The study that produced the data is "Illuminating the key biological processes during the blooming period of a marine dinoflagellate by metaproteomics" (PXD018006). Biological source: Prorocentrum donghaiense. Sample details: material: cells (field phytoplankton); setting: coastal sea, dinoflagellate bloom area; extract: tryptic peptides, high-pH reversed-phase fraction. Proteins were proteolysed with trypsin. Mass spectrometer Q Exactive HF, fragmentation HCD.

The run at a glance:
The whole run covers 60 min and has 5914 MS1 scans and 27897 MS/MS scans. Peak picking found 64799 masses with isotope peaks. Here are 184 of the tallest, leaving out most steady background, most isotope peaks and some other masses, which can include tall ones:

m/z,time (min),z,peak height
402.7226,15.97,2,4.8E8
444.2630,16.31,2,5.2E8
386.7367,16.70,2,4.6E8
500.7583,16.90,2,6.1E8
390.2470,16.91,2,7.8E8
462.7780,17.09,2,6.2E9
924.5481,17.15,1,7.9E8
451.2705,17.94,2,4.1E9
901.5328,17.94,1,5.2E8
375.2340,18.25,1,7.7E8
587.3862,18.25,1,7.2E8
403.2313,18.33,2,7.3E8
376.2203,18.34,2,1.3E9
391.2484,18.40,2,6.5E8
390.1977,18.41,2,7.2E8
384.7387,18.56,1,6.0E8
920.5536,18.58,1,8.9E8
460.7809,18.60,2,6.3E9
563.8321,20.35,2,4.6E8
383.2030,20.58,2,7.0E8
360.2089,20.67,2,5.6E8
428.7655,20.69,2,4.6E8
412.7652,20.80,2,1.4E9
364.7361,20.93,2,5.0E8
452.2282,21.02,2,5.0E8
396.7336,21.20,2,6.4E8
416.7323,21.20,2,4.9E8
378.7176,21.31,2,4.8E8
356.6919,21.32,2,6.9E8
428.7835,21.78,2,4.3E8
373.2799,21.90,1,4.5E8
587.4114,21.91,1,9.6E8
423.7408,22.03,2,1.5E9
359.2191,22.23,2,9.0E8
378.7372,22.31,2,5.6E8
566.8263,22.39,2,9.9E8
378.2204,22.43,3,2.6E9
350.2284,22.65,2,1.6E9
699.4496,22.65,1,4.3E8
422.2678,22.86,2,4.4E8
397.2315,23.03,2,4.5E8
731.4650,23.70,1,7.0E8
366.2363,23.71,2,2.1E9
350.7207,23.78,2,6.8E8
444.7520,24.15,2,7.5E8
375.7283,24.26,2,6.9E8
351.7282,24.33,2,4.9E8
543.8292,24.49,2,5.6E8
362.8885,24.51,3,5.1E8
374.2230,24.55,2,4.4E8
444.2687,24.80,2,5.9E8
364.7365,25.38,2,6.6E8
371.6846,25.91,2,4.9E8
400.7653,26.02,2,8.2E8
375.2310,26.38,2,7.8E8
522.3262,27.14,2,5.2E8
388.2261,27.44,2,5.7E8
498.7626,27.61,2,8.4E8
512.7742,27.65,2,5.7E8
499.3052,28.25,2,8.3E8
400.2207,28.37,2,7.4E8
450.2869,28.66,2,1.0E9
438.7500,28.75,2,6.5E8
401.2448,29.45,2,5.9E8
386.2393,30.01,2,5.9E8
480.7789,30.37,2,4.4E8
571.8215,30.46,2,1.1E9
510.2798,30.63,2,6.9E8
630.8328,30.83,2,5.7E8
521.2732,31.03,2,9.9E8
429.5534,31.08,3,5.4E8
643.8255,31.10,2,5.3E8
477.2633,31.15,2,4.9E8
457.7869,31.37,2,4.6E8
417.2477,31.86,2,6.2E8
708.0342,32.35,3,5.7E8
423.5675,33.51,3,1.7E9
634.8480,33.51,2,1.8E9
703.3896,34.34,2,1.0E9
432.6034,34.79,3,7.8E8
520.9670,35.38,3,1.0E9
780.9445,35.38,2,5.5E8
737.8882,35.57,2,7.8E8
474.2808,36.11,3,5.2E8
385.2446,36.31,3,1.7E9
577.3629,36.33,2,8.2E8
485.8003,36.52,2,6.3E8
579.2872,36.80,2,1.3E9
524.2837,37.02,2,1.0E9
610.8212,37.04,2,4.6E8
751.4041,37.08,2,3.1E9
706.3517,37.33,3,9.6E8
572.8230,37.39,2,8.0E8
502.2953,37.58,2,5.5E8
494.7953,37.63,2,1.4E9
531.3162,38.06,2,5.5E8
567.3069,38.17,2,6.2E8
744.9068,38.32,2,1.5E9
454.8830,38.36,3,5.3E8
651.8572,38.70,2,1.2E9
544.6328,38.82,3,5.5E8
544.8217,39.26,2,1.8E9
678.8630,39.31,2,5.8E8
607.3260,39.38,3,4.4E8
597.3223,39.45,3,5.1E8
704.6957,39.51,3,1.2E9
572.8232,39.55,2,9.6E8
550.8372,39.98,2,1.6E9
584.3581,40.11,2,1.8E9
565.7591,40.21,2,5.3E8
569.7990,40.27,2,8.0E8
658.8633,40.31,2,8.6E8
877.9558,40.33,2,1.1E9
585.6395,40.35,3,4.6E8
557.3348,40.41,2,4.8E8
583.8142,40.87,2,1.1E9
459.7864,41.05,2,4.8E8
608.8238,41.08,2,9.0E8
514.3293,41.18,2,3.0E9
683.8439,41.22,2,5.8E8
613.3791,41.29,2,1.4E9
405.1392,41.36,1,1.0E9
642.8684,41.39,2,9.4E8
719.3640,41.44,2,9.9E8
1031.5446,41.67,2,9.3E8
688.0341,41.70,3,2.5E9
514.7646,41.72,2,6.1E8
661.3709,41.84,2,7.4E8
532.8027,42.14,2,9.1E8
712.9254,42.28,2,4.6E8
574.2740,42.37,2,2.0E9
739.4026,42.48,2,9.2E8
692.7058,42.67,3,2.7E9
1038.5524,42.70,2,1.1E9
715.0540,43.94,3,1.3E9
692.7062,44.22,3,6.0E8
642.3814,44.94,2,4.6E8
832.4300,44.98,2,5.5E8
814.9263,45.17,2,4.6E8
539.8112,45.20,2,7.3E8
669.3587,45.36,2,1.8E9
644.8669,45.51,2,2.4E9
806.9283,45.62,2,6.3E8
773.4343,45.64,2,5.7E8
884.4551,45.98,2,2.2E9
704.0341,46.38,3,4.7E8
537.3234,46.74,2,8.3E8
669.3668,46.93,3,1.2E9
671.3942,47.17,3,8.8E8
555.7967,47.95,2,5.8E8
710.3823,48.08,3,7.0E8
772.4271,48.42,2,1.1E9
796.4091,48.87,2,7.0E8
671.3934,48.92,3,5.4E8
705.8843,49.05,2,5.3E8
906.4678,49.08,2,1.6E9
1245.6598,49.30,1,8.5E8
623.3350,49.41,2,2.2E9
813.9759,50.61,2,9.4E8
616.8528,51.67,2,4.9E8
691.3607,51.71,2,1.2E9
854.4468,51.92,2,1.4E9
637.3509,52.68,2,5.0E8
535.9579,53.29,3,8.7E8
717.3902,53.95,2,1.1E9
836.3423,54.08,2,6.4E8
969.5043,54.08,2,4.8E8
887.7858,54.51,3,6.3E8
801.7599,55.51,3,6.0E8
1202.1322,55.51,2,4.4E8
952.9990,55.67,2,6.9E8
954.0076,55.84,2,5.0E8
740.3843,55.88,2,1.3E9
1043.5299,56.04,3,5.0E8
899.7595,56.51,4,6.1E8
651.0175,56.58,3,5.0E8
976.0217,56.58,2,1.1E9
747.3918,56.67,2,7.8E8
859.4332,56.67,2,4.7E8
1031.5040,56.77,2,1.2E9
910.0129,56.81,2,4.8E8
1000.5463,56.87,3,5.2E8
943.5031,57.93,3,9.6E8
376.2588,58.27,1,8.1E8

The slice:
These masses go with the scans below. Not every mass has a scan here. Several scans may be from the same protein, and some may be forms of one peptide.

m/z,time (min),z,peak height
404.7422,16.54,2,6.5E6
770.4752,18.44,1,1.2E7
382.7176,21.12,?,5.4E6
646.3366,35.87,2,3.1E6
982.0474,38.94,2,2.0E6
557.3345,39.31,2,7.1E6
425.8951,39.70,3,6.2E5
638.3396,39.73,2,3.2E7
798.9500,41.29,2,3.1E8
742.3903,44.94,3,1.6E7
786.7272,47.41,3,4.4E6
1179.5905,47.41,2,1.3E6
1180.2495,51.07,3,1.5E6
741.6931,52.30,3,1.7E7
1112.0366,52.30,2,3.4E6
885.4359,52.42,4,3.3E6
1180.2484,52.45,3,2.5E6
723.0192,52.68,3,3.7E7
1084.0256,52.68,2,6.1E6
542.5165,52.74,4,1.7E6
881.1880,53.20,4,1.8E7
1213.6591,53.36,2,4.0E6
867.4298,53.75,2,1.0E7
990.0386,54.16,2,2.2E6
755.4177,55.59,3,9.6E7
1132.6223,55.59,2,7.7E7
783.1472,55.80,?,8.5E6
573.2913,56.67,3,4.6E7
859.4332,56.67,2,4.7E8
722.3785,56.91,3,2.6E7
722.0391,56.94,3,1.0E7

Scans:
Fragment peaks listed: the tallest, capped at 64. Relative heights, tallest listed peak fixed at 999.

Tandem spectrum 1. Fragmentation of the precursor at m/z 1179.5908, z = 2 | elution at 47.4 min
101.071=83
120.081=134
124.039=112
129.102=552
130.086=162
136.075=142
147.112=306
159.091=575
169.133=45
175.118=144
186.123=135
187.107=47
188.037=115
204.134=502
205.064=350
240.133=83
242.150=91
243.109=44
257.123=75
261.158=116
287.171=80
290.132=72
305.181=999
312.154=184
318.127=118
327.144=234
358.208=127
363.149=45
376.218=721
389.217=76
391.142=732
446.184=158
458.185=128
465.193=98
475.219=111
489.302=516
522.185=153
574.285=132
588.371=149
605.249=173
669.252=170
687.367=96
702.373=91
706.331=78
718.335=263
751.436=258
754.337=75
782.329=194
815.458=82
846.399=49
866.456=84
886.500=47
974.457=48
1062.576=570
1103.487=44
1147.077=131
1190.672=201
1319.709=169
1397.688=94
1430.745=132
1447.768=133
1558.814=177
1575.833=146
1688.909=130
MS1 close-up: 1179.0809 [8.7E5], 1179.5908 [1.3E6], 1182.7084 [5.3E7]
Annotation:
147.112: y1 +K
204.134: y2 +G
305.181: y3 +T
376.218: y4 +A
489.302: y5 +L
588.371: y6 +V
751.436: y7 +Y
866.456: y8 +D
1062.576: y10 +PV
1190.672: y11 +K
1319.709: y12 +E
1447.768: y13 +Q
1575.833: y14 +Q
1688.909: y15 +L
205.064: b2 +GM[+15.9949]
391.142: b3 +W
522.185: b4 +M
669.252: b5 +F
782.329: b6 +L
129.102: y1-H2O
130.086: y1-NH3
186.123: y2-H2O
187.107: y2-NH3
287.171: y3-H2O
358.208: y4-H2O
1430.745: y13-NH3
1558.814: y14-NH3
327.144: b3-CH4SO
458.185: b4-CH4SO
605.249: b5-CH4SO
718.335: b6-CH4SO
846.399: b7-CH4SO
974.457: b8-CH4SO
1103.487: b9-CH4SO
363.149: a3
754.337: a6
1147.077: p-CH4SO(2+)
242.150: internal LQ
257.123: internal QQ
261.158: internal FL
290.132: internal WM-CO
312.154: internal PVD
318.127: internal WM
389.217: internal FLQ
465.193: internal WMF
475.219: internal PVDY
574.285: internal PVDYV
687.367: internal PVDYVL
101.071: imm(Q)
120.081: imm(F)
136.075: imm(Y)
159.091: imm(W)
Sequence: GM[+15.9949]WMFLQQEKPVDYVLATGK selected as M+1
Confidence in the match: 98%
From: GDP-mannose 4,6-dehydratase (PCOR1329_LOCUS30541, A0ABN9SLA0, Prorocentrum cordatum)

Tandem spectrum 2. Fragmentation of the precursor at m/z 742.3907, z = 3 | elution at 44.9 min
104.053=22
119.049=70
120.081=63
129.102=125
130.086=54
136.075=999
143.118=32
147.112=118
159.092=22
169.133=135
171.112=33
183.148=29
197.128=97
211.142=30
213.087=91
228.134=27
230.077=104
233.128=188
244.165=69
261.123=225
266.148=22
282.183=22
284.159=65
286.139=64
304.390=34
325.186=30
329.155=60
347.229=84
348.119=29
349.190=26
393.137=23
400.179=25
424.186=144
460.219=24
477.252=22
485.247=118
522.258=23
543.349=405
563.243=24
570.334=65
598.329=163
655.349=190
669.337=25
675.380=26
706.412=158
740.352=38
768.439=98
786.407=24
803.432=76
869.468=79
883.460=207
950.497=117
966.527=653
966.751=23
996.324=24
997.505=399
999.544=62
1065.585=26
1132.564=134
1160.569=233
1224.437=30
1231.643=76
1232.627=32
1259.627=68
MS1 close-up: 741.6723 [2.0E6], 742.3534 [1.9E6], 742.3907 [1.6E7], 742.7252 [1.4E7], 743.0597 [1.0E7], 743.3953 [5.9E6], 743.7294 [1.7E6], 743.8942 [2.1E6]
Annotation:
147.112: y1 +K
347.229: y3 +SL
543.349: y5 +PV
706.412: y6 +Y
869.468: y7 +Y
966.527: y8 +P
1065.585: y9 +V
329.155: b3 +RGD
485.247: b5 +GV
598.329: b6 +I
655.349: b7 +G
768.439: b8 +I
883.460: b9 +D
997.505: b10 +N
1160.569: b11 +Y
1259.627: b12 +V
129.102: y1-H2O
130.086: y1-NH3
570.334: a6
1132.564: a11
1231.643: a12
143.118: internal IG-CO
169.133: internal VP-CO
171.112: internal IG
197.128: internal VP
230.077: internal DN
233.128: internal PY-CO
261.123: internal PY
266.148: internal PVS-H2O
284.159: internal PVS
286.139: internal GID
393.137: internal DNY
400.179: internal GIDN
424.186: internal PYY
136.075: imm(Y)
Sequence: RGDGVIGIDNYVPYYPVSLK
Confidence in the match: 99%
From: NAD-dependent epimerase/dehydratase domain-containing protein (PCOR1329_LOCUS20846, A0ABN9RHW3, Prorocentrum cordatum)

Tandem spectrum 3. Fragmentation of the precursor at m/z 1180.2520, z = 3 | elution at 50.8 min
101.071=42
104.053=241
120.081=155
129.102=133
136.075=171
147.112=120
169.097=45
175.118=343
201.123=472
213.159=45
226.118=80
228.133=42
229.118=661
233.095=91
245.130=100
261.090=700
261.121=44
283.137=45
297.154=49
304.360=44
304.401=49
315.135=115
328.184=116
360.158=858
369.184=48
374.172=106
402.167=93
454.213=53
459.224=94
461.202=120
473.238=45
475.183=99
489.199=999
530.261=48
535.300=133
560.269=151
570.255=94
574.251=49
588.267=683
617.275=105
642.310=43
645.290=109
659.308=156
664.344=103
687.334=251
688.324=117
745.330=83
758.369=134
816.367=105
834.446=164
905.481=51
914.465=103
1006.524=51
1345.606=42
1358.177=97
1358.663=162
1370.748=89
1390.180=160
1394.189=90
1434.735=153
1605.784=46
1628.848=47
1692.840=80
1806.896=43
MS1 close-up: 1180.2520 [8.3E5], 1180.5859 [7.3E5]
Annotation:
175.118: y1 +R
535.300: y4 +TMK
664.344: y5 +E
834.446: y7 +GI
905.481: y8 +A
1006.524: y9 +T
1434.735: y13
1605.784: y15 +GN
1692.840: y16 +S
1390.180: y27(2+)
229.118: b2 +DI
360.158: b3 +M
489.199: b4 +E
588.267: b5 +V
687.334: b6 +V
758.369: b7 +A
1370.748: y13-CH4SO
1358.177: y27-CH4SO(2+)
570.255: b5-H2O
201.123: a2
461.202: a4
560.269: a5
169.097: internal AP
226.118: internal PAG
233.095: internal TM
245.130: internal IM
261.090: internal ME
297.154: internal APAG
328.184: internal EVV
374.172: internal IME
454.213: internal PAGPM
459.224: internal MEVV
473.238: internal IMEV
530.261: internal PLAM[+15.9949]T
617.275: internal PAGPMY
101.071: imm(Q)
104.053: imm(M)
136.075: imm(Y)
Sequence: DIMEVVAPAGPMYQAGTLSGNPLAM[+15.9949]TAGIETMKR selected as M+2
Confidence in the match: 85%
Not ruled out: none of these 15%
From: glutamate-1-semialdehyde 2,1-aminomutase (PCOR1329_LOCUS13405, A0ABN9QQ86, Prorocentrum cordatum)

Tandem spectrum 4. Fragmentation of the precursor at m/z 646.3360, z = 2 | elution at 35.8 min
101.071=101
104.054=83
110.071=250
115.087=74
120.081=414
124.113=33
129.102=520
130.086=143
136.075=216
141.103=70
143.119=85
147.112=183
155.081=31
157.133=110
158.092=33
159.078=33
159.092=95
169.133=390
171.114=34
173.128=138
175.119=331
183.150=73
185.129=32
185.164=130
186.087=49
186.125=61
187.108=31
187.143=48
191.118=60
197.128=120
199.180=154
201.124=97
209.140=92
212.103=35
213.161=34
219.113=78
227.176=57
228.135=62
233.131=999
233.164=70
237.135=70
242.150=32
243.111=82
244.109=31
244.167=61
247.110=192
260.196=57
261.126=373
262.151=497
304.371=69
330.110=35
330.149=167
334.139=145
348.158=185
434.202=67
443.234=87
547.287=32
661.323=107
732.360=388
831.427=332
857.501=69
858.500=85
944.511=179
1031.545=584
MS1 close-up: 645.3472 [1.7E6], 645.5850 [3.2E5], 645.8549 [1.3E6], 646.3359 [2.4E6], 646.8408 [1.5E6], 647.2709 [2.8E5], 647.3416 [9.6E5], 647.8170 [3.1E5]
Annotation:
175.119: y1 +R
262.151: y2 +S
434.202: y4 +GD
547.287: y5 +L
661.323: y6 +N
732.360: y7 +A
831.427: y8 +V
944.511: y9 +L
1031.545: y10 +S
261.126: b2 +M[+15.9949]I
348.158: b3 +S
158.092: y1-NH3
197.128: b2-CH4SO
330.149: b3-H2O
443.234: b4-H2O
233.131: a2
143.119: internal VA-CO
171.114: internal VA
173.128: internal IS-CO
185.164: internal LV-CO
186.087: internal AN
201.124: internal IS
213.161: internal LV
228.135: internal NL
104.054: imm(M)
Sequence: M[+15.9949]ISLVANLGDSR
Confidence in the match: 99%
From: O-acetylhomoserine aminocarboxypropyltransferase (PCOR1329_LOCUS25603, A0ABN9S5C9, Prorocentrum cordatum)

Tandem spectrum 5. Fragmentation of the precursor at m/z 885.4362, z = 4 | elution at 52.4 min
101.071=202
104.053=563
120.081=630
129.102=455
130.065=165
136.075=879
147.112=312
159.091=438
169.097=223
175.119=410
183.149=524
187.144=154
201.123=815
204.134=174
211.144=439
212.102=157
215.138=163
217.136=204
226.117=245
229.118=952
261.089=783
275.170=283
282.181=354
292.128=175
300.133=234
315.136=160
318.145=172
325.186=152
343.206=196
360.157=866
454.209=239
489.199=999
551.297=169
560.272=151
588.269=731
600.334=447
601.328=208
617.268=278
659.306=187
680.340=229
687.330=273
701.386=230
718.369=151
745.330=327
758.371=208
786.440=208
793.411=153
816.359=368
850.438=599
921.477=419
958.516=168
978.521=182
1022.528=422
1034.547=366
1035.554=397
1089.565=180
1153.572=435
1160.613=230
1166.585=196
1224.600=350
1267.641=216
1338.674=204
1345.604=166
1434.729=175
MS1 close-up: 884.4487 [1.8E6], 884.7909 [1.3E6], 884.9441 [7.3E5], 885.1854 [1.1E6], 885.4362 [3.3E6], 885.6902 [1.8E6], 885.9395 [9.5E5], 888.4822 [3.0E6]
Annotation:
175.119: y1 +R
551.297: y4 +TM[+15.9949]K
680.340: y5 +E
793.411: y6 +I
850.438: y7 +G
921.477: y8 +A
1022.528: y9 +T
1153.572: y10 +M
1224.600: y11 +A
1434.729: y13 +PL
229.118: b2 +DI
360.157: b3 +M
489.199: b4 +E
588.269: b5 +V
687.330: b6 +V
758.371: b7 +A
786.440: y7-CH4SO
1089.565: y10-CH4SO
201.123: a2
560.272: a5
169.097: internal AP
183.149: internal PL-CO
187.144: internal TL-CO
211.144: internal PL
212.102: internal NP
215.138: internal TL
226.117: internal PAG
261.089: internal ME
282.181: internal PLA
292.128: internal YQ
325.186: internal NPL
454.209: internal PAGPM
617.268: internal PAGPMY
101.071: imm(Q)
104.053: imm(M)
136.075: imm(Y)
Sequence: DIMEVVAPAGPMYQAGTLSGNPLAMTAGIETM[+15.9949]KR selected as M+2
Confidence in the match: 75%
Not ruled out: DIMEVVAPAGPMYQAGTLSGN[+0.9840]PLAMTAGIETM[+15.9949]KR selected as M+1 10%; none of these 15%
From: glutamate-1-semialdehyde 2,1-aminomutase (PCOR1329_LOCUS13405, A0ABN9QQ86, Prorocentrum cordatum)

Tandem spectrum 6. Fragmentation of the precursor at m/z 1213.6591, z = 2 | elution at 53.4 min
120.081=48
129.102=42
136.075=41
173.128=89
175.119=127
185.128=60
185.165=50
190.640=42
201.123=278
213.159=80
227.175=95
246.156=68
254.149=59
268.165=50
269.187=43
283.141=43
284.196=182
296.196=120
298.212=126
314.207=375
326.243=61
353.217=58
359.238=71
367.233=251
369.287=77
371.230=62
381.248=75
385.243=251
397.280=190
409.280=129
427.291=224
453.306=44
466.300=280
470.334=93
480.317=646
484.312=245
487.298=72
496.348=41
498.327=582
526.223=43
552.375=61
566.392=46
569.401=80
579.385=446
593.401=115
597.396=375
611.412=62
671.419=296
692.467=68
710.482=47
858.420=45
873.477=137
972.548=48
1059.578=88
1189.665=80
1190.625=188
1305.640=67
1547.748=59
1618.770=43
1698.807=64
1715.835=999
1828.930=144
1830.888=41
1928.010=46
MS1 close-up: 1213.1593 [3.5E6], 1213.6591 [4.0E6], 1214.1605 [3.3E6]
Annotation:
175.119: y1 +R
246.156: y2 +A
359.238: y3 +L
487.298: y4 +Q
671.419: y6 +AL
873.477: y8 +SD
972.548: y9 +V
1059.578: y10 +S
1190.625: y11 +M
1305.640: y12 +D
1547.748: y14 +NQ
1618.770: y15 +A
1715.835: y16 +P
858.420: y16(2+)
1828.930: y17 +L
201.123: b2 +TV
314.207: b3 +I
427.291: b4 +L
498.327: b5 +A
597.396: b6 +V
710.482: b7 +L
1698.807: y16-NH3
296.196: b3-H2O
409.280: b4-H2O
480.317: b5-H2O
579.385: b6-H2O
692.467: b7-H2O
173.128: a2
470.334: a5
569.401: a6
185.128: internal LA
185.165: internal VI-CO
213.159: internal VI
227.175: internal IL
283.141: internal PAN
284.196: internal LAV
298.212: internal ILA
326.243: internal VIL
381.248: internal AVLP
397.280: internal VILA
526.223: internal PANQD
Sequence: TVILAVLPANQDMSVSDALQLAR selected as M+1
Confidence in the match: 99%
From: Dynamin-type G domain-containing protein (PCOR1329_LOCUS18076, A0ABN9R958, Prorocentrum cordatum)

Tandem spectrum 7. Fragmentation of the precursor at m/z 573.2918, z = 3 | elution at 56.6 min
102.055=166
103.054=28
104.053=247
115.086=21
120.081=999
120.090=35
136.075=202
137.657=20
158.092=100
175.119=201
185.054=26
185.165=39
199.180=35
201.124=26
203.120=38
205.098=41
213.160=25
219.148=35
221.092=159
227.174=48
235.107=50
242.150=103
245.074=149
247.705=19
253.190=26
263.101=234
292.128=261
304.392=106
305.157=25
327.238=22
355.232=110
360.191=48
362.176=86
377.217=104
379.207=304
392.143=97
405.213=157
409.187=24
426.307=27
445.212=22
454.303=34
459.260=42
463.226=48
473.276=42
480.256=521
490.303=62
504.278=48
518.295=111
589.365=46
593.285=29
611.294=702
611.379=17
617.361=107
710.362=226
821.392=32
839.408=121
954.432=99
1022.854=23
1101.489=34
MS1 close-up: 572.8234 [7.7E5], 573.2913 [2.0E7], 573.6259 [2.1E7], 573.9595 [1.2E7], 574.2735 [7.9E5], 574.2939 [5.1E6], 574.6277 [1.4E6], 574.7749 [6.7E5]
Annotation:
175.119: y1 +R
379.207: y3 +GF
480.256: y4 +T
611.294: y5 +M
710.362: y6 +V
839.408: y7 +E
954.432: y8 +D
1101.489: y9 +F
221.092: b2 +YG
292.128: b3 +A
405.213: b4 +L
518.295: b5 +L
617.361: b6 +V
158.092: y1-NH3
305.157: y2-NH3
362.176: y3-NH3
463.226: y4-NH3
593.285: y5-H2O
821.392: y7-H2O
377.217: a4
490.303: a5
589.365: a6
185.165: internal LV-CO
199.180: internal LL-CO
205.098: internal GF
213.160: internal LV
227.174: internal LL
235.107: internal FD-CO
242.150: internal GAL
245.074: internal DE
263.101: internal FD
355.232: internal GALL
392.143: internal FDE
102.055: imm(E)
104.053: imm(M)
120.081: imm(F)
136.075: imm(Y)
Sequence: YGALLVFDEVMTGFR
Confidence in the match: 99%
From: glutamate-1-semialdehyde 2,1-aminomutase (PCOR1329_LOCUS13405, A0ABN9QQ86, Prorocentrum cordatum)

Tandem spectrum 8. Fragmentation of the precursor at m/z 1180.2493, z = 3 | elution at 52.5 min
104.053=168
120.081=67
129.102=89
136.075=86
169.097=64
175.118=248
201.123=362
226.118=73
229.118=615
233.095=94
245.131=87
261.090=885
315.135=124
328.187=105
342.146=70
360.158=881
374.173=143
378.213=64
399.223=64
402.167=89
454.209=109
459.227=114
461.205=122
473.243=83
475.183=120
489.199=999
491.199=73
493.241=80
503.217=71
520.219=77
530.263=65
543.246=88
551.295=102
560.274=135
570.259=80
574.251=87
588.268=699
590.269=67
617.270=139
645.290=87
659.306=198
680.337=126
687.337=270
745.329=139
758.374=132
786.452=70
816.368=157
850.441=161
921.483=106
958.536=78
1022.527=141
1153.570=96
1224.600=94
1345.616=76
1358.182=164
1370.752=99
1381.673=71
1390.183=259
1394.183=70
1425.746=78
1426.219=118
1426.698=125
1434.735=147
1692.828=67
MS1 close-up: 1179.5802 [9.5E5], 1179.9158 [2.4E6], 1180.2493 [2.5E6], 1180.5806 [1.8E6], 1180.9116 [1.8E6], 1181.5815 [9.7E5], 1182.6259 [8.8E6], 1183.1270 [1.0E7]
Annotation:
175.118: y1 +R
551.295: y4 +TM[+15.9949]K
680.337: y5 +E
850.441: y7 +GI
921.483: y8 +A
1022.527: y9 +T
1153.570: y10 +M
1224.600: y11 +A
1434.735: y13 +PL
1692.828: y16 +SGN
1390.183: y27(2+)
229.118: b2 +DI
360.158: b3 +M
489.199: b4 +E
588.268: b5 +V
687.337: b6 +V
758.374: b7 +A
1358.182: y27-CH4SO(2+)
1381.673: y27-NH3(2+)
342.146: b3-H2O
570.259: b5-H2O
201.123: a2
461.205: a4
560.274: a5
169.097: internal AP
226.118: internal PAG
233.095: internal MT
245.131: internal IM
261.090: internal ME
328.187: internal EVV
374.173: internal IME
399.223: internal EVVA
454.209: internal PAGPM
459.227: internal MEVV
473.243: internal IMEV
520.219: internal PMYQ
617.270: internal PAGPMY
104.053: imm(M)
136.075: imm(Y)
Sequence: DIMEVVAPAGPMYQAGTLSGNPLAMTAGIETM[+15.9949]KR selected as M+2
Confidence in the match: 90%
From: glutamate-1-semialdehyde 2,1-aminomutase (PCOR1329_LOCUS13405, A0ABN9QQ86, Prorocentrum cordatum)

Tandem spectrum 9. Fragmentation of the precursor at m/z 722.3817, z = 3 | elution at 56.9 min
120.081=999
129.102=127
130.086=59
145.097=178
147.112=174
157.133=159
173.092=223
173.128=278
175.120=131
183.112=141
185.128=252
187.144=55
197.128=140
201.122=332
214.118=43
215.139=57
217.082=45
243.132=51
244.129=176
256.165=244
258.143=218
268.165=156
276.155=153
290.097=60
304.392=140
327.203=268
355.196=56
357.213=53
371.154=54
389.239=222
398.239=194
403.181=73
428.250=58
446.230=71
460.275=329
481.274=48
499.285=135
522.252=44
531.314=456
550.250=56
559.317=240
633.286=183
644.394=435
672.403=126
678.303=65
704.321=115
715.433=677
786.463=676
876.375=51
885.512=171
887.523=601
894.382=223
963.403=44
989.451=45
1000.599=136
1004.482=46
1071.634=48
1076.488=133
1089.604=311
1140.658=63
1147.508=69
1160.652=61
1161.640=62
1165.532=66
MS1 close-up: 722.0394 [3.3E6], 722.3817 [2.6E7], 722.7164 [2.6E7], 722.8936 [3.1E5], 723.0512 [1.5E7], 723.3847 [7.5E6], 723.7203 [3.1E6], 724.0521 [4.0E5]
Annotation:
175.120: y1 +R
446.230: y4 +EAA
559.317: y5 +L
672.403: y6 +I
885.512: y8 +VN
1089.604: y10 +GF
1160.652: y11 +A
371.154: b4
633.286: b6 +YV
704.321: b7 +A
258.143: internal VAS
327.203: internal VNI
120.081: imm(F)
Sequence: DPASYVASNVAGFVNILEAAR selected as M+1
Confidence in the match: 80%
Not ruled out: DPASYVASN[+0.9840]VAGFVNILEAAR 10%
From: NAD-dependent epimerase/dehydratase domain-containing protein (PCOR1329_LOCUS20846, A0ABN9RHW3, Prorocentrum cordatum)

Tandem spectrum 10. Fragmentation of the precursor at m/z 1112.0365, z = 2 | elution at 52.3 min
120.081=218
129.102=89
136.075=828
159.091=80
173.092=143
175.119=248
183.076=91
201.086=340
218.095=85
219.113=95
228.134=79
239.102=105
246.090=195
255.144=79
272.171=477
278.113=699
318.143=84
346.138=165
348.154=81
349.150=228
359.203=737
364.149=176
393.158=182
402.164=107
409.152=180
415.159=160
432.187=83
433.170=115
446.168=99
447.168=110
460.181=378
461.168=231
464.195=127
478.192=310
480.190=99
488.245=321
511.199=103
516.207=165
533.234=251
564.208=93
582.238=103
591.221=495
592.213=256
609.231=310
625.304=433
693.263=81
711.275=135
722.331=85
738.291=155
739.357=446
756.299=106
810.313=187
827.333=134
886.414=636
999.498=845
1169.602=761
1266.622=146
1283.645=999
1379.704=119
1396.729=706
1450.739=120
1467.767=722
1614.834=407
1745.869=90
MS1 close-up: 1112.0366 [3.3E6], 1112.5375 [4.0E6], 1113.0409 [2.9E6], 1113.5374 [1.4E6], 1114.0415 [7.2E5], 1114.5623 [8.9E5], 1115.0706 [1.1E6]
Annotation:
175.119: y1 +R
272.171: y2 +P
359.203: y3 +S
488.245: y4 +E
625.304: y5 +H
886.414: y7 +FN
999.498: y8 +L
1169.602: y10 +GI
1283.645: y11 +N
1396.729: y12 +L
1467.767: y13 +A
1614.834: y14 +F
1745.869: y15 +M
201.086: b2 +EA
364.149: b3 +Y
478.192: b4 +N
609.231: b5 +M
756.299: b6 +F
827.333: b7 +A
255.144: y2-NH3
1266.622: y11-NH3
1379.704: y12-NH3
1450.739: y13-NH3
183.076: b2-H2O
346.138: b3-H2O
460.181: b4-H2O
461.168: b4-NH3
591.221: b5-H2O
738.291: b6-H2O
810.313: b7-NH3
173.092: a2
218.095: internal NM-CO
219.113: internal FA
228.134: internal LN
246.090: internal NM
278.113: internal YN
349.150: internal AYN
393.158: internal NMF
409.152: internal YNM
464.195: internal NMFA
480.190: internal AYNM
120.081: imm(F)
136.075: imm(Y)
Sequence: EAYNMFALNGILFNHESPR
Confidence in the match: 99%
From: a variant or close relative of GDP-mannose 4,6-dehydratase (PCOR1329_LOCUS30541, A0ABN9SLA0, Prorocentrum cordatum)

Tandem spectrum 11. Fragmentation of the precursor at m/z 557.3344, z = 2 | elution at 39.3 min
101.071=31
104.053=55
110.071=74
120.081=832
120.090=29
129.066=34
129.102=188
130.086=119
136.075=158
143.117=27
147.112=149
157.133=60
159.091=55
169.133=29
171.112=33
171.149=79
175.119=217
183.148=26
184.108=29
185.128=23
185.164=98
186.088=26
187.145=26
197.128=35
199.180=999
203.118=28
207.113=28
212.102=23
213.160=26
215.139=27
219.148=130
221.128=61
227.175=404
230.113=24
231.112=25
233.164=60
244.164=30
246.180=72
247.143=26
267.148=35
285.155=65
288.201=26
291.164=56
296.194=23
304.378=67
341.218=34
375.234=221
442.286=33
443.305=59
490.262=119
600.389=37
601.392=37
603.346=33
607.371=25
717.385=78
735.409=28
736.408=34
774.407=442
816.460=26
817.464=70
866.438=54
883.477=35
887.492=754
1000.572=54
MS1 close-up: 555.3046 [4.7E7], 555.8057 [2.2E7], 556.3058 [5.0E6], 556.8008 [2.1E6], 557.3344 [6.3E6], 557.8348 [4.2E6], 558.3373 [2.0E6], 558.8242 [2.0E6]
Annotation:
175.119: y1 +R
288.201: y2 +L
375.234: y3 +S
490.262: y4 +D
603.346: y5 +I
717.385: y6 +N
774.407: y7 +G
887.492: y8 +L
1000.572: y9 +I
227.175: b2 +LI
199.180: a2
143.117: internal LG-CO
171.112: internal LG
285.155: internal LGN
Sequence: LILGNIDSLR
Confidence in the match: 99%
From: GDP-mannose 4,6-dehydratase (PCOR1329_LOCUS30541, A0ABN9SLA0, Prorocentrum cordatum)

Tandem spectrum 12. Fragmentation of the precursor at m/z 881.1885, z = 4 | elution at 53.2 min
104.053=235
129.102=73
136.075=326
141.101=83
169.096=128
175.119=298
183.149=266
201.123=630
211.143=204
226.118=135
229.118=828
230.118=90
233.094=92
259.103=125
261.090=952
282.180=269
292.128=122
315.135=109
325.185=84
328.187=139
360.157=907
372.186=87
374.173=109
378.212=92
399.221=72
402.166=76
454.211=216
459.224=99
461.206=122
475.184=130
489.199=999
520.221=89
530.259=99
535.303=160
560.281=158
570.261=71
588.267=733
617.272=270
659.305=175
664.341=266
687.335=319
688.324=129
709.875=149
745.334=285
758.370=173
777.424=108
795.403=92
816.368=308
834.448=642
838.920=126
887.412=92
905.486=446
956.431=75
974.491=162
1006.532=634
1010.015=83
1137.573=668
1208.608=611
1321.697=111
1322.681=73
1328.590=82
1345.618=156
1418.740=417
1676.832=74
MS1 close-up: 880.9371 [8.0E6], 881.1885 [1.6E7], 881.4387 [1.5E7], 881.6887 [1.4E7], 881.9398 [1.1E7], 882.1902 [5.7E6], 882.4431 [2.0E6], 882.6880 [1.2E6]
Annotation:
175.119: y1 +R
535.303: y4 +TMK
664.341: y5 +E
777.424: y6 +I
834.448: y7 +G
905.486: y8 +A
1006.532: y9 +T
1137.573: y10 +M
1208.608: y11 +A
1321.697: y12 +L
1418.740: y13 +P
709.875: y13(2+)
795.403: y15(2+) +GN
1676.832: y16 +S
838.920: y16(2+)
974.491: y19(2+) +GTL
1010.015: y20(2+) +A
229.118: b2 +DI
360.157: b3 +M
489.199: b4 +E
588.267: b5 +V
687.335: b6 +V
758.370: b7 +A
560.281: y10-H2O(2+)
570.261: b5-H2O
201.123: a2
461.206: a4
141.101: internal AP-CO
169.096: internal AP
183.149: internal PL-CO
211.143: internal PL
226.118: internal PAG
233.094: internal MT
259.103: internal SGN
261.090: internal ME
282.180: internal PLA
292.128: internal YQ
325.185: internal NPL
328.187: internal EVV
372.186: internal LSGN
374.173: internal IME
399.221: internal EVVA
454.211: internal PAGPM
459.224: internal MEVV
520.221: internal PMYQ
617.272: internal PAGPMY
104.053: imm(M)
136.075: imm(Y)
Sequence: DIMEVVAPAGPMYQAGTLSGNPLAMTAGIETMKR selected as M+1
Confidence in the match: 98%
From: glutamate-1-semialdehyde 2,1-aminomutase (PCOR1329_LOCUS13405, A0ABN9QQ86, Prorocentrum cordatum)

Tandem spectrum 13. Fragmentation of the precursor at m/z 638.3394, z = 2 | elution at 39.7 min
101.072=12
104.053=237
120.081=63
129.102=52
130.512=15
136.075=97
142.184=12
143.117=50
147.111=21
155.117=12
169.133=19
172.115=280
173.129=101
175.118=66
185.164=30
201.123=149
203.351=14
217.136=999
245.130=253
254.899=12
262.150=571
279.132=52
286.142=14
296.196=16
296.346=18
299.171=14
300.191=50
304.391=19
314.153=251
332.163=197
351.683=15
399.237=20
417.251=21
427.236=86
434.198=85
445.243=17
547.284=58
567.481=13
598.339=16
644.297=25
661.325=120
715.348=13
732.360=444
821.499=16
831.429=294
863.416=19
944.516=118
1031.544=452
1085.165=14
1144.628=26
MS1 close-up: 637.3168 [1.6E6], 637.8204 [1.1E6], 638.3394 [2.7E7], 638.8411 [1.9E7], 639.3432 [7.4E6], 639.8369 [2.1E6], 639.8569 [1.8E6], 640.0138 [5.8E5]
Compared with scan 4, the neutral mass is about 15.99 Da lighter. The peaks in common include that scan's y2, y4, y5, y6, y7, y8, y9 and y10. Shifted by that mass: scan 4's b2 to 245.130, b3 to 332.163.
Annotation:
175.118: y1 +R
262.150: y2 +S
434.198: y4 +GD
547.284: y5 +L
661.325: y6 +N
732.360: y7 +A
831.429: y8 +V
944.516: y9 +L
1031.544: y10 +S
1144.628: y11 +I
245.130: b2 +MI
332.163: b3 +S
445.243: b4 +L
644.297: y6-NH3
314.153: b3-H2O
427.236: b4-H2O
217.136: a2
417.251: a4
173.129: internal IS-CO
201.123: internal IS
299.171: internal ANL
300.191: internal SLV
104.053: imm(M)
Sequence: MISLVANLGDSR
Confidence in the match: 99%
From: O-acetylhomoserine aminocarboxypropyltransferase (PCOR1329_LOCUS25603, A0ABN9S5C9, Prorocentrum cordatum)

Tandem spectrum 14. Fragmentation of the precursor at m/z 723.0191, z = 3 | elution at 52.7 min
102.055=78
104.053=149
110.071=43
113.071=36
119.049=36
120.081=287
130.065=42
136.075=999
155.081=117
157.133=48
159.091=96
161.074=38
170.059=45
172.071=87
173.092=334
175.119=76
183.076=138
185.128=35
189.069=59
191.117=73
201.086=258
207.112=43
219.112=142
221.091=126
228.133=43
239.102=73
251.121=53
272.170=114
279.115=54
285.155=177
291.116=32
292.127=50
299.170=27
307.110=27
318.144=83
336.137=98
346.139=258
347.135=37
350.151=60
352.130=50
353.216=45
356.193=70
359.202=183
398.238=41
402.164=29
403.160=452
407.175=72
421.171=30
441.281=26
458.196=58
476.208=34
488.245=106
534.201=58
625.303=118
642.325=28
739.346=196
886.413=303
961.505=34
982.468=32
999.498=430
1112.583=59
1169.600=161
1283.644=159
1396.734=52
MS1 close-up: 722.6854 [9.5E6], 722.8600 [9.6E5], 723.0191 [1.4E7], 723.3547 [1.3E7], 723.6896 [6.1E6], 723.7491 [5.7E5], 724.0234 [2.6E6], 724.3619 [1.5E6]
Annotation:
175.119: y1 +R
272.170: y2 +P
359.202: y3 +S
488.245: y4 +E
625.303: y5 +H
739.346: y6 +N
886.413: y7 +F
999.498: y8 +L
1112.583: y9 +I
1169.600: y10 +G
1283.644: y11 +N
642.325: y11(2+)
1396.734: y12 +L
201.086: b2 +EA
421.171: b4 +YG
982.468: y8-NH3
183.076: b2-H2O
346.139: b3-H2O
403.160: b4-H2O
534.201: b5-H2O
102.055: a1
173.092: a2
157.133: internal AL-CO
161.074: internal GM-CO
172.071: internal NG
185.128: internal AL
189.069: internal GM
191.117: internal FA-CO
219.112: internal FA
221.091: internal YG
228.133: internal LN
251.121: internal MF-CO
279.115: internal MF
285.155: internal LNG
292.127: internal AYG
299.170: internal ALN
336.137: internal GMF
350.151: internal MFA
352.130: internal YGM
356.193: internal ALNG
398.238: internal LNGI
407.175: internal GMFA
104.053: imm(M)
110.071: imm(H)
120.081: imm(F)
136.075: imm(Y)
Sequence: EAYGMFALNGILFNHESPR selected as M+1
Confidence in the match: 99%
From: GDP-mannose 4,6-dehydratase (PCOR1329_LOCUS30541, A0ABN9SLA0, Prorocentrum cordatum)

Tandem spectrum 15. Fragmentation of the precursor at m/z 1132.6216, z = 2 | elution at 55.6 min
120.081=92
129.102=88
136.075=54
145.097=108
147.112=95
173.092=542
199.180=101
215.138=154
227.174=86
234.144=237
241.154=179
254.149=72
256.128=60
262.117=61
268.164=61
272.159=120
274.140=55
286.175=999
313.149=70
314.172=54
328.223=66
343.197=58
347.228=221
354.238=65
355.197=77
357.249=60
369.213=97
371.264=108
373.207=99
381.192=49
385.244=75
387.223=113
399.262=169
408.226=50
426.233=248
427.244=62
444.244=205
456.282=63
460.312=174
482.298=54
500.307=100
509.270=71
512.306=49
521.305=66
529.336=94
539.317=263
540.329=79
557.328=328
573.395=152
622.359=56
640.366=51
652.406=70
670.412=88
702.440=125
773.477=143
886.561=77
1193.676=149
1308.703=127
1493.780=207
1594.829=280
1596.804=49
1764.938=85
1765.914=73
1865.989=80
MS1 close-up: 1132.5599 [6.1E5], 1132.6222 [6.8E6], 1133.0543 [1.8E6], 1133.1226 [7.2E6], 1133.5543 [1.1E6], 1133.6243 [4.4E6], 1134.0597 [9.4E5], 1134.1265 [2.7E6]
Annotation:
147.112: y1 +K
234.144: y2 +S
347.228: y3 +L
460.312: y4 +L
573.395: y5 +L
702.440: y6 +E
773.477: y7 +A
886.561: y8 +L
1193.676: y11 +GSY
1308.703: y12 +D
1493.780: y14 +GQ
1594.829: y15 +T
1764.938: y17 +GI
1865.989: y18 +T
173.092: b2 +TA
286.175: b3 +L
399.262: b4 +I
500.307: b5 +T
557.328: b6 +G
670.412: b7 +I
129.102: y1-H2O
268.164: b3-H2O
482.298: b5-H2O
539.317: b6-H2O
652.406: b7-H2O
145.097: a2
371.264: a4
529.336: a6
199.180: internal LI-CO
215.138: internal IT
227.174: internal LI
254.149: internal ITG-H2O
272.159: internal ITG
314.172: internal LAE
328.223: internal LIT
373.207: internal TGIT
385.244: internal LITG
136.075: imm(Y)
Sequence: TALITGITGQDGSYLAELLLSK
Confidence in the match: 99%
From: GDP-mannose 4,6-dehydratase (PCOR1329_LOCUS30541, A0ABN9SLA0, Prorocentrum cordatum)

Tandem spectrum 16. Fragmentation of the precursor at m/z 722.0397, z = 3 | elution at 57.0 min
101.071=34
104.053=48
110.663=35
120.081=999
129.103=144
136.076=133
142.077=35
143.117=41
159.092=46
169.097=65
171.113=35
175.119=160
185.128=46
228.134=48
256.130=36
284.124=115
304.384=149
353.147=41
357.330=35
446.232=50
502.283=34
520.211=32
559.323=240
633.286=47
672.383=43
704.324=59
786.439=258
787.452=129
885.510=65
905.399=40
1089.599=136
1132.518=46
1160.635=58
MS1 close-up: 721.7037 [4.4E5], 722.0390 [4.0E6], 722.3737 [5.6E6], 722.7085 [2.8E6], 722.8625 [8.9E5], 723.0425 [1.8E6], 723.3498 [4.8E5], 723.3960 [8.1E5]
Annotation:
175.119: y1 +R
446.232: y4 +EAA
559.323: y5 +L
786.439: y7 +NI
885.510: y8 +V
1089.599: y10 +GF
1160.635: y11 +A
284.124: b3 +DPA
633.286: b6 +SYV
704.324: b7 +A
905.399: b9 +SN
1132.518: b12 +VAG
353.147: b4-H2O
256.130: a3
143.117: internal VA-CO
169.097: internal PA
171.113: internal VA
228.134: internal NI
120.081: imm(F)
136.076: imm(Y)
Sequence: DPASYVASNVAGFVNILEAAR
Confidence in the match: 99%
From: NAD-dependent epimerase/dehydratase domain-containing protein (PCOR1329_LOCUS20846, A0ABN9RHW3, Prorocentrum cordatum)

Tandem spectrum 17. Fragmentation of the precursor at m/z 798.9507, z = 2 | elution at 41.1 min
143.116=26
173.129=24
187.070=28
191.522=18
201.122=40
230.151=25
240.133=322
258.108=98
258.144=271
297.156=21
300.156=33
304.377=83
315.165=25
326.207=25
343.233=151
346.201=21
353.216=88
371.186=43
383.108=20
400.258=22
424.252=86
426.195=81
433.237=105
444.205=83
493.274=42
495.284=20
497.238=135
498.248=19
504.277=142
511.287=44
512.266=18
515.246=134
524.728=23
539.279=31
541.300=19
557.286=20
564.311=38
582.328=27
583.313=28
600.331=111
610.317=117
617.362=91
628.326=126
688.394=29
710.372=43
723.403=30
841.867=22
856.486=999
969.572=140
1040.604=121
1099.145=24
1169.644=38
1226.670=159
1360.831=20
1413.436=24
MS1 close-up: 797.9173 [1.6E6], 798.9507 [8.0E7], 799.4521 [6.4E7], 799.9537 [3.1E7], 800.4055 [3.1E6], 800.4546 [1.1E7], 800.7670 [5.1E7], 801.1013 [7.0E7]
Annotation: none
Sequence: none found

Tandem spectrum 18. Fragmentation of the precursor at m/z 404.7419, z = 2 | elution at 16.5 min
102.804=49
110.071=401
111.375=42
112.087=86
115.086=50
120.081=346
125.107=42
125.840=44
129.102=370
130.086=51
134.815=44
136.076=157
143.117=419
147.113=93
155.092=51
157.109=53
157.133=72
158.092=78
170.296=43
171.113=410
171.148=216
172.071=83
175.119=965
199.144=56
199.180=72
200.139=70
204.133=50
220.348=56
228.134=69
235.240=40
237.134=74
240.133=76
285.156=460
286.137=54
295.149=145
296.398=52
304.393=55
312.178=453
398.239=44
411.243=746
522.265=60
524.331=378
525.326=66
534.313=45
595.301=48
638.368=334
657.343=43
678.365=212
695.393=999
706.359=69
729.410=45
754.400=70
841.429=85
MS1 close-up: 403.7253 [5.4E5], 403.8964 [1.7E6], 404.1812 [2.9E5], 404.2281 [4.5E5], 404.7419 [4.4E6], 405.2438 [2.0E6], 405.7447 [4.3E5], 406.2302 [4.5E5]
Annotation:
175.119: y1 +R
312.178: y2 +H
411.243: y3 +V
524.331: y4 +L
638.368: y5 +N
695.393: y6 +G
171.113: b2 +LG
285.156: b3 +N
398.239: b4 +L
157.109: y1-H2O
158.092: y1-NH3
295.149: y2-NH3
678.365: y6-NH3
143.117: a2
172.071: internal GN
200.139: internal NL-CO
228.134: internal NL
237.134: internal VH
110.071: imm(H)
112.087: imm(R-NH3)
Sequence: LGNLVHR
Confidence in the match: 95%
From: methionine--tRNA ligase (PCOR1329_LOCUS40355, A0ABN9TLV6, Prorocentrum cordatum)

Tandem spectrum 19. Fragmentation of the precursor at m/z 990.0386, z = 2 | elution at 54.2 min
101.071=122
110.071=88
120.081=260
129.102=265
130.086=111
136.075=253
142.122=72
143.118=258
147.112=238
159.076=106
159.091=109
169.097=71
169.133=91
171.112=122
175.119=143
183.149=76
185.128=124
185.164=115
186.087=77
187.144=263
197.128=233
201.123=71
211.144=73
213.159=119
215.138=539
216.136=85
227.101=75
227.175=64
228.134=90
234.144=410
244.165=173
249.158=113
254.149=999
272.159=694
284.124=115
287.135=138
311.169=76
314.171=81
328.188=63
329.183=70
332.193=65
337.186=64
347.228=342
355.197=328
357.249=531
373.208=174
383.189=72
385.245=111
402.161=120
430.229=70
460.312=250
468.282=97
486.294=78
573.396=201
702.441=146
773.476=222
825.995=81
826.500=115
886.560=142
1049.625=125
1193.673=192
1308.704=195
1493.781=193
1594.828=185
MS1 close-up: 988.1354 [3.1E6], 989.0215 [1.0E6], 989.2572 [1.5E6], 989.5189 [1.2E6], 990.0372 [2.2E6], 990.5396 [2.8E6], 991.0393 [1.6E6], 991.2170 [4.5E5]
Relative to scan 15, this peptide measures about 285.17 Da lighter. The peaks in common include that scan's y5, y6, y7, y8, y11, y12, y14 and y15. Moved by the same mass: that scan's b5 to 215.138 (b2 here), b6 to 272.159 (b3 here), b7 to 385.245 (b4 here).
Annotation:
147.112: y1 +K
234.144: y2 +S
347.228: y3 +L
460.312: y4 +L
573.396: y5 +L
702.441: y6 +E
773.476: y7 +A
886.560: y8 +L
1049.625: y9 +Y
1193.673: y11 +GS
1308.704: y12 +D
1493.781: y14 +GQ
1594.828: y15 +T
215.138: b2 +IT
272.159: b3 +G
385.245: b4 +I
486.294: b5 +T
129.102: y1-H2O
130.086: y1-NH3
216.136: y2-H2O
197.128: b2-H2O
254.149: b3-H2O
468.282: b5-H2O
187.144: a2
244.165: a3
357.249: a4
143.118: internal GI-CO
159.076: internal TG
171.112: internal GI
185.128: internal LA
186.087: internal GQ
201.123: internal LS
227.175: internal LL
287.135: internal TGQ
314.171: internal LAE
329.183: internal GITG
373.208: internal TGIT
402.161: internal TGQD
101.071: imm(Q)
136.075: imm(Y)
Sequence: ITGITGQDGSYLAELLLSK
Confidence in the match: 99%
From: GDP-mannose 4,6-dehydratase (PCOR1329_LOCUS30541, A0ABN9SLA0, Prorocentrum cordatum)

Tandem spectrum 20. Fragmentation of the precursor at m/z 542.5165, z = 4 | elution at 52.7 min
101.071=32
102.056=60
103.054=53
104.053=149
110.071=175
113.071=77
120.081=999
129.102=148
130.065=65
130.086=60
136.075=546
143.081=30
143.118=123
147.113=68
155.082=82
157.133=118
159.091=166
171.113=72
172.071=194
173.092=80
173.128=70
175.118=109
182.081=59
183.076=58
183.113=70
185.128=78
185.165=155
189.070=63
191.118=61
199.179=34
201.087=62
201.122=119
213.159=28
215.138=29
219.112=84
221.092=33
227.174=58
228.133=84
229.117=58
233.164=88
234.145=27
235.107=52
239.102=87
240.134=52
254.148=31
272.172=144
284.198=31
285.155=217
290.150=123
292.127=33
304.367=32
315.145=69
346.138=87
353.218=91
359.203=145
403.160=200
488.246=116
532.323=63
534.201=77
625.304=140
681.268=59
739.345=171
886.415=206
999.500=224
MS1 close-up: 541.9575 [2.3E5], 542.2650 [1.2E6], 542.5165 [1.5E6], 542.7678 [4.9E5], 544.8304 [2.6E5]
Annotation:
175.118: y1 +R
272.172: y2 +P
359.203: y3 +S
488.246: y4 +E
625.304: y5 +H
739.345: y6 +N
886.415: y7 +F
999.500: y8 +L
201.087: b2 +EA
183.076: b2-H2O
346.138: b3-H2O
403.160: b4-H2O
534.201: b5-H2O
681.268: b6-H2O
102.056: a1
173.092: a2
143.118: internal GI-CO
157.133: internal AL-CO
171.113: internal GI
172.071: internal NG
185.128: internal AL
189.070: internal GM
191.118: internal FA-CO
199.179: internal IL-CO
219.112: internal FA
221.092: internal YG
227.174: internal IL
228.133: internal LN
235.107: internal AY
284.198: internal GIL
285.155: internal LNG
292.127: internal AYG
104.053: imm(M)
110.071: imm(H)
120.081: imm(F)
136.075: imm(Y)
Sequence: EAYGMFALNGILFNHESPR selected as M+1
Confidence in the match: 95%
From: GDP-mannose 4,6-dehydratase (PCOR1329_LOCUS30541, A0ABN9SLA0, Prorocentrum cordatum)

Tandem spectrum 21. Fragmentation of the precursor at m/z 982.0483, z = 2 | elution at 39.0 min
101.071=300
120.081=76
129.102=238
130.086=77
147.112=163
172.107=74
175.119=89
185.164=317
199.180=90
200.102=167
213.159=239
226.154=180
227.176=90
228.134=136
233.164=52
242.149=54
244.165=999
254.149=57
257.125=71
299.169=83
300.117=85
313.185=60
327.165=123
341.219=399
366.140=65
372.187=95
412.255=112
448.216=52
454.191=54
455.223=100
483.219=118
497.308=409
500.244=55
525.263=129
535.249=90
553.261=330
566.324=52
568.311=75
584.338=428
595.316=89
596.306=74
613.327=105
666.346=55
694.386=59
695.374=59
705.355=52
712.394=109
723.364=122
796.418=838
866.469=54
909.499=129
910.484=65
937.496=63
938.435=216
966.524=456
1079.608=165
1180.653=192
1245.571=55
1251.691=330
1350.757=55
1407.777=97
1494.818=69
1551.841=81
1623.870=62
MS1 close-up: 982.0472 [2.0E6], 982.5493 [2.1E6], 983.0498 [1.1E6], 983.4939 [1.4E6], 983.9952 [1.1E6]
Annotation:
147.112: y1 +K
244.165: y2 +P
497.308: y5 +PGV
584.338: y6 +S
796.418: y8 +PD
909.499: y9 +L
966.524: y10 +G
1079.608: y11 +L
1180.653: y12 +T
1251.691: y13 +A
1350.757: y14 +V
1407.777: y15 +G
1494.818: y16 +S
1551.841: y17 +G
213.159: b2 +LV
341.219: b3 +Q
412.255: b4 +A
613.327: b7 +GSG
712.394: b8 +V
129.102: y1-H2O
130.086: y1-NH3
226.154: y2-H2O
566.324: y6-H2O
595.316: b7-H2O
596.306: b7-NH3
694.386: b8-H2O
695.374: b8-NH3
866.469: b10-H2O
185.164: a2
172.107: internal QA-CO
200.102: internal QA
228.134: internal VQ
254.149: internal PGV
257.125: internal QAG
299.169: internal VQA
300.117: internal PDS
454.191: internal PDSPG
553.261: internal PDSPGV
101.071: imm(Q)
Sequence: LVQAGSGVATLGLPDSPGVPK
Confidence in the match: 99%
From: glutamate-1-semialdehyde 2,1-aminomutase (PCOR1329_LOCUS13405, A0ABN9QQ86, Prorocentrum cordatum)

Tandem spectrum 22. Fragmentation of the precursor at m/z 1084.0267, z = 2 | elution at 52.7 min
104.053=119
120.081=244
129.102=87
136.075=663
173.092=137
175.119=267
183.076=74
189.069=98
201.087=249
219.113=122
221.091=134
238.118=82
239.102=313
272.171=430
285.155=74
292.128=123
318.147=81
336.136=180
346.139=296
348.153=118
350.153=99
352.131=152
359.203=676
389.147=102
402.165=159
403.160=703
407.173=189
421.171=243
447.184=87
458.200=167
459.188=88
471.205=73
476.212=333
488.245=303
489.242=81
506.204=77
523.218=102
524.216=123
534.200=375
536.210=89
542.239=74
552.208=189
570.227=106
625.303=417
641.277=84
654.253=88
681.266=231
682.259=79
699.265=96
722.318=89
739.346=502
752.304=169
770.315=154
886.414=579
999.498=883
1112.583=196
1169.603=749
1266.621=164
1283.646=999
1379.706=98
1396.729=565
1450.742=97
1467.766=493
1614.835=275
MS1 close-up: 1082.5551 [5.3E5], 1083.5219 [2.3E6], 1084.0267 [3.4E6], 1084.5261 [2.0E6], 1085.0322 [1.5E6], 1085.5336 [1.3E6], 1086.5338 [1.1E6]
Annotation:
175.119: y1 +R
272.171: y2 +P
359.203: y3 +S
488.245: y4 +E
625.303: y5 +H
739.346: y6 +N
886.414: y7 +F
999.498: y8 +L
1112.583: y9 +I
1169.603: y10 +G
1283.646: y11 +N
1396.729: y12 +L
1467.766: y13 +A
1614.835: y14 +F
201.087: b2 +EA
421.171: b4 +YG
552.208: b5 +M
770.315: b7 +FA
722.318: y6-NH3
1266.621: y11-NH3
1379.706: y12-NH3
1450.742: y13-NH3
183.076: b2-H2O
346.139: b3-H2O
403.160: b4-H2O
534.200: b5-H2O
681.266: b6-H2O
752.304: b7-H2O
173.092: a2
524.216: a5
189.069: internal GM
219.113: internal FA
221.091: internal YG
285.155: internal LNG
292.128: internal AYG
336.136: internal GMF
350.153: internal MFA
352.131: internal YGM
407.173: internal GMFA
104.053: imm(M)
120.081: imm(F)
136.075: imm(Y)
Sequence: EAYGMFALNGILFNHESPR selected as M+1
Confidence in the match: 99%
From: GDP-mannose 4,6-dehydratase (PCOR1329_LOCUS30541, A0ABN9SLA0, Prorocentrum cordatum)

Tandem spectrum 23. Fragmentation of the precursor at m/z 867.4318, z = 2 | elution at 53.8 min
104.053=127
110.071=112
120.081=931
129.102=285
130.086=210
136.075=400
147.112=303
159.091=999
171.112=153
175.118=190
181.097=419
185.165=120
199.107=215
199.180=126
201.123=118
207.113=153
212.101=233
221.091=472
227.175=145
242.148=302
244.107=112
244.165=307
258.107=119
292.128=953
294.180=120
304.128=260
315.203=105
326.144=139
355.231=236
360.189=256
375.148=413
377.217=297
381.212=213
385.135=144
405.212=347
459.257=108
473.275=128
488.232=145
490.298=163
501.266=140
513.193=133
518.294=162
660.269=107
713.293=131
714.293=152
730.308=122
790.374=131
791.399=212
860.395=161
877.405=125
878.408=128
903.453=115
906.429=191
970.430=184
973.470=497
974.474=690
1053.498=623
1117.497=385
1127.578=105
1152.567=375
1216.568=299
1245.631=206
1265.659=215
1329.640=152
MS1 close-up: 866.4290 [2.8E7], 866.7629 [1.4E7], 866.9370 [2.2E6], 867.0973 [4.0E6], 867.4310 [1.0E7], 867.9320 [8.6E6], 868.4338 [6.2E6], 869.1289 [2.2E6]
Against scan 7, the neutral mass is about 16.00 Da heavier. The peaks in common include that scan's b2, b3, b4, b5 and y1. Shifted by that mass: that scan's y8 to 970.430, y9 to 1117.497.
Annotation:
175.118: y1 +R
970.430: y8
1117.497: y9 +F
1216.568: y10 +V
1329.640: y11 +L
221.091: b2 +YG
292.128: b3 +A
405.212: b4 +L
518.294: b5 +L
791.399: y7-CH4SO
906.429: y8-CH4SO
1053.498: y9-CH4SO
1152.567: y10-CH4SO
377.217: a4
490.298: a5
242.148: internal GAL
355.231: internal GALL
104.053: imm(M)
120.081: imm(F)
136.075: imm(Y)
Sequence: YGALLVFDEVM[+15.9949]TGFR
Confidence in the match: 99%
From: glutamate-1-semialdehyde 2,1-aminomutase (PCOR1329_LOCUS13405, A0ABN9QQ86, Prorocentrum cordatum)

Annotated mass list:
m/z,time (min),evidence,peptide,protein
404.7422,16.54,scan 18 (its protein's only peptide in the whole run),LGNLVHR,methionine--tRNA ligase (A0ABN9TLV6) (rests on one peptide)
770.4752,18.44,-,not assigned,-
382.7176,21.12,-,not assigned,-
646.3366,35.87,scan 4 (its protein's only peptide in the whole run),M[+15.9949]ISLVANLGDSR,O-acetylhomoserine aminocarboxypropyltransferase (A0ABN9S5C9) (rests on one peptide)
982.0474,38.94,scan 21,LVQAGSGVATLGLPDSPGVPK,"glutamate-1-semialdehyde 2,1-aminomutase (A0ABN9QQ86)"
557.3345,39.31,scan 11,LILGNIDSLR,"GDP-mannose 4,6-dehydratase (A0ABN9SLA0)"
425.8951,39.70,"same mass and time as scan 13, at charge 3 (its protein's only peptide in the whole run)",MISLVANLGDSR,O-acetylhomoserine aminocarboxypropyltransferase (A0ABN9S5C9) (rests on one peptide)
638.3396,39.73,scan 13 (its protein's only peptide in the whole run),MISLVANLGDSR,O-acetylhomoserine aminocarboxypropyltransferase (A0ABN9S5C9) (rests on one peptide)
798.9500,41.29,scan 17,not assigned,-
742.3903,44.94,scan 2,RGDGVIGIDNYVPYYPVSLK,NAD-dependent epimerase/dehydratase domain-containing protein (A0ABN9RHW3)
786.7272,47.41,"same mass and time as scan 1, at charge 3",GM[+15.9949]WMFLQQEKPVDYVLATGK selected as M+1,"GDP-mannose 4,6-dehydratase (A0ABN9SLA0)"
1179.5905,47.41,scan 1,GM[+15.9949]WMFLQQEKPVDYVLATGK selected as M+1,"GDP-mannose 4,6-dehydratase (A0ABN9SLA0)"
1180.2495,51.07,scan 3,DIMEVVAPAGPMYQAGTLSGNPLAM[+15.9949]TAGIETMKR selected as M+2,"glutamate-1-semialdehyde 2,1-aminomutase (A0ABN9QQ86)"
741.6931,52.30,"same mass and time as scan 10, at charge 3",EAYNMFALNGILFNHESPR,"a variant or close relative of GDP-mannose 4,6-dehydratase (A0ABN9SLA0)"
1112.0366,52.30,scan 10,EAYNMFALNGILFNHESPR,"a variant or close relative of GDP-mannose 4,6-dehydratase (A0ABN9SLA0)"
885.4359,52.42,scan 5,DIMEVVAPAGPMYQAGTLSGNPLAMTAGIETM[+15.9949]KR selected as M+2 (uncertain),"glutamate-1-semialdehyde 2,1-aminomutase (A0ABN9QQ86)"
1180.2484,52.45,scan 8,DIMEVVAPAGPMYQAGTLSGNPLAMTAGIETM[+15.9949]KR selected as M+2,"glutamate-1-semialdehyde 2,1-aminomutase (A0ABN9QQ86)"
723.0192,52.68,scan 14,EAYGMFALNGILFNHESPR selected as M+1,"GDP-mannose 4,6-dehydratase (A0ABN9SLA0)"
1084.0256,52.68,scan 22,EAYGMFALNGILFNHESPR selected as M+1,"GDP-mannose 4,6-dehydratase (A0ABN9SLA0)"
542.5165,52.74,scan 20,EAYGMFALNGILFNHESPR selected as M+1,"GDP-mannose 4,6-dehydratase (A0ABN9SLA0)"
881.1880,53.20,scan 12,DIMEVVAPAGPMYQAGTLSGNPLAMTAGIETMKR selected as M+1,"glutamate-1-semialdehyde 2,1-aminomutase (A0ABN9QQ86)"
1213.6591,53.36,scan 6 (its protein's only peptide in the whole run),TVILAVLPANQDMSVSDALQLAR selected as M+1,Dynamin-type G domain-containing protein (A0ABN9R958) (rests on one peptide)
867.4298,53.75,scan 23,YGALLVFDEVM[+15.9949]TGFR,"glutamate-1-semialdehyde 2,1-aminomutase (A0ABN9QQ86)"
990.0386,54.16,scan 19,ITGITGQDGSYLAELLLSK,"GDP-mannose 4,6-dehydratase (A0ABN9SLA0)"
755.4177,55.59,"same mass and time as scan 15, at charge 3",TALITGITGQDGSYLAELLLSK,"GDP-mannose 4,6-dehydratase (A0ABN9SLA0)"
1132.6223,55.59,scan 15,TALITGITGQDGSYLAELLLSK,"GDP-mannose 4,6-dehydratase (A0ABN9SLA0)"
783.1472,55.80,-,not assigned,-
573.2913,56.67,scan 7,YGALLVFDEVMTGFR,"glutamate-1-semialdehyde 2,1-aminomutase (A0ABN9QQ86)"
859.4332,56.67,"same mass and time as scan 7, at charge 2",YGALLVFDEVMTGFR,"glutamate-1-semialdehyde 2,1-aminomutase (A0ABN9QQ86)"
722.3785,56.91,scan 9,DPASYVASNVAGFVNILEAAR selected as M+1 (uncertain),NAD-dependent epimerase/dehydratase domain-containing protein (A0ABN9RHW3)
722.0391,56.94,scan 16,DPASYVASNVAGFVNILEAAR,NAD-dependent epimerase/dehydratase domain-containing protein (A0ABN9RHW3)

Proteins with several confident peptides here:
- Scans 1, 10, 11, 14, 15, 19, 20 and 22: 6 peptides of GDP-mannose 4,6-dehydratase (PCOR1329_LOCUS30541, A0ABN9SLA0, Prorocentrum cordatum) or of its close relatives.
- Scans 2, 9 and 16: 2 peptides of NAD-dependent epimerase/dehydratase domain-containing protein (PCOR1329_LOCUS20846, A0ABN9RHW3, Prorocentrum cordatum). These scans cover residues 105-124 and 176-196 of its 371 residues.
- Scans 3, 5, 7, 8, 12, 21 and 23: 3 peptides of glutamate-1-semialdehyde 2,1-aminomutase (PCOR1329_LOCUS13405, A0ABN9QQ86, Prorocentrum cordatum). These scans cover residues 244-264, 322-336 and 373-406 of its 517 residues.